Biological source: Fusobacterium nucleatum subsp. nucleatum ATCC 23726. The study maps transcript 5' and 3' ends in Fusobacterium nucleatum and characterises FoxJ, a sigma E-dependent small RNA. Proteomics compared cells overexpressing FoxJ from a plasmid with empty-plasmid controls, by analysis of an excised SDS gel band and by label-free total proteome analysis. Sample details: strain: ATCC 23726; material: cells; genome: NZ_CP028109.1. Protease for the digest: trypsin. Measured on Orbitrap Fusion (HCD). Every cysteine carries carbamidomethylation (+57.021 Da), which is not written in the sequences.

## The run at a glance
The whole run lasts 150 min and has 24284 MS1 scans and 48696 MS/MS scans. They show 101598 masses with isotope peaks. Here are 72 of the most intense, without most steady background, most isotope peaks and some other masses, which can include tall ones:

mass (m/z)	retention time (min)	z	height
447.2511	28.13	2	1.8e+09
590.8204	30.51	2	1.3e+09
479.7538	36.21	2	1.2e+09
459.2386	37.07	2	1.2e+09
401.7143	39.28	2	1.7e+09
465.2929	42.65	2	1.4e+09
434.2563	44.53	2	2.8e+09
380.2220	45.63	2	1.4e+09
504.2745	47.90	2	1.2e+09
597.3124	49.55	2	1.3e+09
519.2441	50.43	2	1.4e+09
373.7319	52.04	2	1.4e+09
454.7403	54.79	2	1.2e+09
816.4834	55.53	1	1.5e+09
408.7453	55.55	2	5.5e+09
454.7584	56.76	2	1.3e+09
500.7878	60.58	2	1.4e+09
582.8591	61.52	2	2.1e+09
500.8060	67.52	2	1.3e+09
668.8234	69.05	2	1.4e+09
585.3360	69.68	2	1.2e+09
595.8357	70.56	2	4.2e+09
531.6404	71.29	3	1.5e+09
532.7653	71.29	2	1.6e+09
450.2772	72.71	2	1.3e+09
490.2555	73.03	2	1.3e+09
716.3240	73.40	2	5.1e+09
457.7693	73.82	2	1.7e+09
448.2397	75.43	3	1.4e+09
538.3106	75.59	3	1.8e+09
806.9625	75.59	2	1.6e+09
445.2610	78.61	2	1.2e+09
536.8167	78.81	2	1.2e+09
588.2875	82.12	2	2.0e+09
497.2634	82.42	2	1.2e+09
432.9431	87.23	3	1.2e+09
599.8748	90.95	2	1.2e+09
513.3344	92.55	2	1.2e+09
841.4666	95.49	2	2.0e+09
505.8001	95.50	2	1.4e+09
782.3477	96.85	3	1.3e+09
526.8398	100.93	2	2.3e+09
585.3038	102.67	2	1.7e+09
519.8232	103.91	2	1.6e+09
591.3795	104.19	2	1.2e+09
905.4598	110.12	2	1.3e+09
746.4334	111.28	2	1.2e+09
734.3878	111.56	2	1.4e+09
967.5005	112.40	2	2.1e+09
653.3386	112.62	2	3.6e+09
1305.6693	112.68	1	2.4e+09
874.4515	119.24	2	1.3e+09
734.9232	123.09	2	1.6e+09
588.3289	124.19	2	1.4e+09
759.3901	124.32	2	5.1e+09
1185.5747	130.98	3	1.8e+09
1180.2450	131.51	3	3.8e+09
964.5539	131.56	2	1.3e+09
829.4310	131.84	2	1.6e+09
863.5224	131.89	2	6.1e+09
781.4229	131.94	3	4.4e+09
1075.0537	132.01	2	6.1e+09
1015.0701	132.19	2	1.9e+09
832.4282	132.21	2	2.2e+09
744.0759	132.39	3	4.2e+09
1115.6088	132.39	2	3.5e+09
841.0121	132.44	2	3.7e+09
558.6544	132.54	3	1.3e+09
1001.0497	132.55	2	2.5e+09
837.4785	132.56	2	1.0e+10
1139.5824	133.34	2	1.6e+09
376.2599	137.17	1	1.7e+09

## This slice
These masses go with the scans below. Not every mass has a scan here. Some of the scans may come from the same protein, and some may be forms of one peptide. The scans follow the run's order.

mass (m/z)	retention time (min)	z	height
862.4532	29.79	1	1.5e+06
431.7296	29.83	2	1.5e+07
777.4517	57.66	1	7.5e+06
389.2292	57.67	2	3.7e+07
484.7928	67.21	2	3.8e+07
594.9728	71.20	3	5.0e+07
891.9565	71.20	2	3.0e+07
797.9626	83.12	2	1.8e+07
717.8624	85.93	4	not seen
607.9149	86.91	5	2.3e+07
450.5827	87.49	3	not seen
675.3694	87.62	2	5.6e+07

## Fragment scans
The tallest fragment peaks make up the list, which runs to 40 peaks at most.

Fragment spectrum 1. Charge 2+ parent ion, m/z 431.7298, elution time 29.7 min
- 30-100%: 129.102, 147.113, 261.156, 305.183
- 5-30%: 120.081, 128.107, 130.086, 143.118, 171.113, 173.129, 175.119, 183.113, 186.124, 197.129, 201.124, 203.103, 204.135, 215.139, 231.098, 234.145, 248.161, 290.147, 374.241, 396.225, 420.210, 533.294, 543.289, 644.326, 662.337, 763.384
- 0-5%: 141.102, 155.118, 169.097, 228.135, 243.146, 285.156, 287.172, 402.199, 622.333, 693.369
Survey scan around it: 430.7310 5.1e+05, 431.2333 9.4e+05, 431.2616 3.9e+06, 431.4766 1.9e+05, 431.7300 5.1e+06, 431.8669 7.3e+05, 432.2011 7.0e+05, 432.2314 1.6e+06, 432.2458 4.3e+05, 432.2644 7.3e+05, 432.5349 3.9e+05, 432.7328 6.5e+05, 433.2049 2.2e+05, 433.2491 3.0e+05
Assigned peaks: y1 +K (147.11) | y2 +T (248.16) | y3 +G (305.18) | y4 +D (420.21) | y5 +I (533.29) | y6 +E (662.34) | y7 +T (763.38) | b2 +VT (201.12) | y1-H2O (129.10) | y1-NH3 (130.09) | y3-H2O (287.17) | y4-H2O (402.20) | y6-H2O (644.33) | b2-H2O (183.11) | a2 (173.13)
Peptide matches:
1) VTEIDGTK (prob. 0.99)
Protein: Adenylate kinase (adk, Q8RE31)

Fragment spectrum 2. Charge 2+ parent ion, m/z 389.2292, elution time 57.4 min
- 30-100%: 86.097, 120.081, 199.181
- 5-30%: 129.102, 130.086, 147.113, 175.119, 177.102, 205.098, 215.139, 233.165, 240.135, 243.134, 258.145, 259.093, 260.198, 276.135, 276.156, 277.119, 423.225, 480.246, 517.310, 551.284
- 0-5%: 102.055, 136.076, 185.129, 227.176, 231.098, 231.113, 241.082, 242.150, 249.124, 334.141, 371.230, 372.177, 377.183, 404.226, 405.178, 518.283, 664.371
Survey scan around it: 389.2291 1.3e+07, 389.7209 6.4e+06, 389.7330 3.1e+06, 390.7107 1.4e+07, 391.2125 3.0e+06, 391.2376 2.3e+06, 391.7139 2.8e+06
Assigned peaks: y1 +K (147.11) | y2 +E (276.16) | y3 +F (423.23) | y4 +G (480.25) | y5 +A (551.28) | y6 +I (664.37) | b2 +LI (227.18) | y1-H2O (129.10) | y1-NH3 (130.09) | y2-H2O (258.15) | a2 (199.18) | internal GF-CO (177.10) | internal IA (185.13) | internal GF (205.10) | internal IAG (242.15) | internal FE-CO (249.12) | internal AGF (276.14) | internal FE (277.12) | internal GFE (334.14) | internal AGFE (405.18) | Imm-L/I (86.10) | Imm-E (102.06) | Imm-F (120.08)
Peptide matches:
1) LIAGFEK (prob. 0.90)

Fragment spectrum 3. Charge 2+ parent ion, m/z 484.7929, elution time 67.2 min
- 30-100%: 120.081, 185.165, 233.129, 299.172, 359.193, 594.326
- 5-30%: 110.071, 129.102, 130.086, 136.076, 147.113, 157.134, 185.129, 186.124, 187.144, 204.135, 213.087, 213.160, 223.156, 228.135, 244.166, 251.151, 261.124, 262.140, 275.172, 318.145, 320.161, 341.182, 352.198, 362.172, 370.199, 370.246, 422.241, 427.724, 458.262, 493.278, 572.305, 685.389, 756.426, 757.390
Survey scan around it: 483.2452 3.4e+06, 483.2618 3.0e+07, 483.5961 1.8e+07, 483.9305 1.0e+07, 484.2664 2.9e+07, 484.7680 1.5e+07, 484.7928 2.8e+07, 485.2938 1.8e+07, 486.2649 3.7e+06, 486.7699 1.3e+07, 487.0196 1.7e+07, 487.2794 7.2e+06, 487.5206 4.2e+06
Assigned peaks: y1 +K (147.11) | y2 +D (262.14) | y3 +P (359.19) | y4 +V (458.26) | y5 +N (572.31) | y6 +L (685.39) | y7 +A (756.43) | b2 +VI (213.16) | y1-H2O (129.10) | y1-NH3 (130.09) | y3-H2O (341.18) | y7-NH3 2+ (370.20) | a2 (185.17) | internal IA-CO (157.13) | internal IA (185.13) | internal PD (213.09) | internal LN (228.14) | internal ALN (299.17)
Peptide matches:
1) VIALNVPDK (prob. 0.99)
Protein: Adenylate kinase (adk, Q8RE31)
Probable co-eluting peptide: IPYTAFAGK (2+), giving y2 (204.14) | y3 (275.17) | y4 (422.24) | y5 (493.28) | y6 (594.33) | y7 (757.39)

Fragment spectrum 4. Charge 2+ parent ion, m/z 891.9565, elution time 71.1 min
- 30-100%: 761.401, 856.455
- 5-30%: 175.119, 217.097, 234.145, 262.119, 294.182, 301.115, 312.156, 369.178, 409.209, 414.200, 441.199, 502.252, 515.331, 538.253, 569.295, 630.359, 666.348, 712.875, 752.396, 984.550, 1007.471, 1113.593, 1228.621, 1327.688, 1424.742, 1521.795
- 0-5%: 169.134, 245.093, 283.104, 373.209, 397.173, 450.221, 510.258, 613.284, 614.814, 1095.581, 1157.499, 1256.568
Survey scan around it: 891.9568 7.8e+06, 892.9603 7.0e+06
Assigned peaks: y1 +R (175.12) | y4 +LVQ (515.33) | y5 +D (630.36) | y7 +PE (856.46) | y8 +K (984.55) | y9 +E (1113.59) | y10 +D (1228.62) | y10 2+ (614.81) | y11 +V (1327.69) | y12 +P (1424.74) | y12 2+ (712.88) | y13 +P (1521.80) | y13 2+ (761.40) | b2 +FN (262.12) | y9-H2O (1095.58) | y13-H2O 2+ (752.40) | b2-NH3 (245.09) | internal PPV (294.18) | internal PVD (312.16) | internal PPVD (409.21) | internal PVDE (441.20) | internal PPVDE (538.25) | internal PVDEK (569.30) | internal PPVDEK (666.35)
Peptide matches:
1) FNPPVDEKPEDLVQR (prob. 0.99)
Protein: Adenylate kinase (adk, Q8RE31)

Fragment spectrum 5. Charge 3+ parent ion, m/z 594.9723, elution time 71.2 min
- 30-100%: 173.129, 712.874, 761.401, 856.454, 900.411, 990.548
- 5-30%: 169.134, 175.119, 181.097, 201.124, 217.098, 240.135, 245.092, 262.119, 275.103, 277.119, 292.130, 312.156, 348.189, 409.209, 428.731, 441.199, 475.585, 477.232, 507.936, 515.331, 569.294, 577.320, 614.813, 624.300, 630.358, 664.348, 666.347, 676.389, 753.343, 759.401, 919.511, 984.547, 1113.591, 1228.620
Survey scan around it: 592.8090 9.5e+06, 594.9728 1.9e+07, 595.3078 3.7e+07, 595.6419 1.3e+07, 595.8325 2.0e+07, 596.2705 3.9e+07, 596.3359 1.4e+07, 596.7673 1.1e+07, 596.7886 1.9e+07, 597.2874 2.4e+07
Same neutral mass as scan 4, at another charge and at about the same time. The peaks in common include that scan's y5, y7, y8, y9, y10, y10 2+, y12 2+ and y13 2+.
Assigned peaks: y1 +R (175.12) | y4 +LVQ (515.33) | y5 +D (630.36) | y6 +E (759.40) | y7 +P (856.45) | y7 2+ (428.73) | y8 +K (984.55) | y9 +E (1113.59) | y10 +D (1228.62) | y10 2+ (614.81) | y11 2+ +V (664.35) | y12 2+ +P (712.87) | y12 3+ (475.59) | y13 2+ +P (761.40) | y13 3+ (507.94) | b2 +FN (262.12) | b2-NH3 (245.09) | internal PVD (312.16) | internal PPVD (409.21) | internal PVDE (441.20) | internal PVDEK (569.29) | internal PPVDEK (666.35)
Peptide matches:
1) FNPPVDEKPEDLVQR (prob. 0.99)
Protein: Adenylate kinase (adk, Q8RE31)
Probable co-eluting peptide: TVASGVVSEITK (2+), giving b2 (201.12) | y5 (577.32) | y6 (676.39) | y9 (919.51) | y10 (990.55)

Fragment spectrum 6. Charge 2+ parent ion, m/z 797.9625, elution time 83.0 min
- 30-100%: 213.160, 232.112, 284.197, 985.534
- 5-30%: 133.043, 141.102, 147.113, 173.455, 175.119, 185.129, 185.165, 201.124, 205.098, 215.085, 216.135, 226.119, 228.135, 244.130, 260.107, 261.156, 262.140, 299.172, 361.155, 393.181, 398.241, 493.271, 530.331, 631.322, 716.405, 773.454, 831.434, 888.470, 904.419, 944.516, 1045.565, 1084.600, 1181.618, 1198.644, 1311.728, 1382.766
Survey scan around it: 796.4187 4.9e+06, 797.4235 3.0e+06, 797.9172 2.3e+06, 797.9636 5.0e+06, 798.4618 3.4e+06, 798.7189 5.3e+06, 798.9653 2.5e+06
Against scan 3, the neutral mass is about 626.34 Da heavier. Shared peaks include scan 3's b2. Shifted by that mass: that scan's y1 to 773.45 (y6 here), y3 to 985.53 (y8 here), y4 to 1084.60 (y9 here), y5 to 1198.64 (y10 here), y6 to 1311.73 (y11 here).
Assigned peaks: y1 +R (175.12) | y4 +IIE (530.33) | y6 +KD (773.45) | y8 +PD (985.53) | y8 2+ (493.27) | y9 +V (1084.60) | y10 +N (1198.64) | y11 +L (1311.73) | y12 +A (1382.77) | b2 +VI (213.16) | b3 +A (284.20) | y10-NH3 (1181.62) | a2 (185.17) | internal IA (185.13) | internal DK-CO (216.14) | internal LN (228.14) | internal DK (244.13) | internal ALN (299.17) | internal ALNV (398.24)
Peptide matches:
1) VIALNVPDKDIIER (prob. 0.99)
Protein: Adenylate kinase (adk, Q8RE31)

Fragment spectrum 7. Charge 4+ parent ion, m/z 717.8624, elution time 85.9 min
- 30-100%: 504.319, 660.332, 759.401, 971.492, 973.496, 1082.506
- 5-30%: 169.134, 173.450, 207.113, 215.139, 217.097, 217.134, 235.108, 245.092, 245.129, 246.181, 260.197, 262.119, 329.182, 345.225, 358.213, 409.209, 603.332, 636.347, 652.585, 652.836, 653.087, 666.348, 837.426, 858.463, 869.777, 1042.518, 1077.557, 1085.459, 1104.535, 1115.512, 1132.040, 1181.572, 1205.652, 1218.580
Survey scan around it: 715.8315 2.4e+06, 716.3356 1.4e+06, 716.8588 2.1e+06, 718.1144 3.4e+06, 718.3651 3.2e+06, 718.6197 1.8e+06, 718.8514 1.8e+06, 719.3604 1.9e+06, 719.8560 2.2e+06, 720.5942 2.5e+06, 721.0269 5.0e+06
Relative to scan 5, the neutral mass is about 1085.53 Da heavier. The peaks in common include scan 5's b2. Moved by the same mass, divided by the ion's charge: scan 5's y7 2+ to 971.49 (y17 2+ here), y12 3+ to 837.43 (y22 3+ here), y13 3+ to 869.78 (y23 3+ here).
Assigned peaks: y2 +VK (246.18) | y10 (1104.54) | y17 2+ (971.49) | y22 3+ (837.43) | y23 3+ +P (869.78) | y23 4+ (652.59) | b2 +FN (262.12) | b2-NH3 (245.09) | y23 4+ isotope (652.84) | y23 4+ 2nd isotope (653.09)
Peptide matches:
1) FNPPVDEKPEDLVQRADDTEEVVVK (prob. 0.60)
Protein: Adenylate kinase (adk, Q8RE31), if the peptide is right

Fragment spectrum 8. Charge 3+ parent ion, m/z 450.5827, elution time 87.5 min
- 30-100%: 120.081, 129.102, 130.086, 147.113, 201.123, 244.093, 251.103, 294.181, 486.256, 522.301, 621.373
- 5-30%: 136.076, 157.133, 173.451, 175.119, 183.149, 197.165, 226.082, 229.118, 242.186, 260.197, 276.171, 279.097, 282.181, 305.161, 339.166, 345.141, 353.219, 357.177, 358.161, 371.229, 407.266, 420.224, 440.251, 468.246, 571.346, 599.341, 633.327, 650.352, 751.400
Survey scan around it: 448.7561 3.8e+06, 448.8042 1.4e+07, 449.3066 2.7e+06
Assigned peaks: y1 +K (147.11) | y2 +F (294.18) | y3 +I (407.27) | y5 +QD (650.35) | y6 +T (751.40) | b2 +KL (242.19) | b3 +E (371.23) | b4 +D (486.26) | b5 +I (599.34) | y1-H2O (129.10) | y1-NH3 (130.09) | y2-H2O (276.17) | y5-NH3 (633.33) | b3-H2O (353.22) | b4-H2O (468.25) | a5 (571.35) | internal DI-CO (201.12) | internal DI (229.12) | internal QD (244.09) | internal TQD (345.14) | internal QDI (357.18) | internal LED (358.16) | Imm-F (120.08)
Peptide matches:
1) KLEDITQDIFK (prob. 0.99)
Protein: Adenylate kinase (adk, Q8RE31)

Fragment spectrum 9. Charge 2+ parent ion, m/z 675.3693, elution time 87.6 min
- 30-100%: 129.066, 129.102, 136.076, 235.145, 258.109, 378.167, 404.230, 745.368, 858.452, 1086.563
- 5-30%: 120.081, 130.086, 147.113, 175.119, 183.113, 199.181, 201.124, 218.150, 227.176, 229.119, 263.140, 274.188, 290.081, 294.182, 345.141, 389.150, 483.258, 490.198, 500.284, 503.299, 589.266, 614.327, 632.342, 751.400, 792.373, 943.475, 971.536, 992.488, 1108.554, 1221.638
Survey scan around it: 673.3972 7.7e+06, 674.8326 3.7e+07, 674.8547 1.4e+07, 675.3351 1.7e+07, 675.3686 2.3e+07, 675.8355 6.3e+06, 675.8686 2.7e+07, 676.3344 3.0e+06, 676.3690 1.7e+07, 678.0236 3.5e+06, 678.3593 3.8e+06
The same neutral mass as scan 8, at another charge and at about the same time. Shared peaks include scan 8's y1, y2 and y6.
Assigned peaks: y1 +K (147.11) | y2 +F (294.18) | y6 (751.40) | y9 +EDI (1108.55) | y10 +L (1221.64) | b8 (943.48) | y1-H2O (129.10) | y1-NH3 (130.09) | y5-H2O (632.34) | Imm-F (120.08)
Peptide matches:
1) KLEDITQDIFK (prob. 0.90)
Protein: Adenylate kinase (adk, Q8RE31)
Probable co-eluting peptide: YVDLIMNPEVR (2+), giving y1 (175.12) | b2 (263.14) | y2 (274.19) | b3 (378.17) | y4 (500.28) | y5 (614.33) | y6 (745.37) | y7 (858.45) | y8 (971.54) | y9 (1086.56)

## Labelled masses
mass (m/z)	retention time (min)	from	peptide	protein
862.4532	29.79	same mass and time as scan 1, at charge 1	VTEIDGTK	adk
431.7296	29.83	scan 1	VTEIDGTK	adk
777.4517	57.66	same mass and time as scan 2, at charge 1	LIAGFEK	-
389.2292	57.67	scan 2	LIAGFEK	-
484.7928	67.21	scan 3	VIALNVPDK	adk
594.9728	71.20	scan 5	FNPPVDEKPEDLVQR	adk
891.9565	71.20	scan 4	FNPPVDEKPEDLVQR	adk
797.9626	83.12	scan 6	VIALNVPDKDIIER	adk
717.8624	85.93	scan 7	FNPPVDEKPEDLVQRADDTEEVVVK (uncertain)	adk, if the peptide is right
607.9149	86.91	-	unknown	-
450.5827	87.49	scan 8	KLEDITQDIFK	adk
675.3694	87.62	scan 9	KLEDITQDIFK	adk

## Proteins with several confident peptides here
- Scans 1, 3, 4, 5, 6, 8 and 9: 5 peptides of Adenylate kinase (adk, Q8RE31). These scans cover residues 113-126, 144-158 and 190-208 of its 211 residues. Scan 7 may belong here too.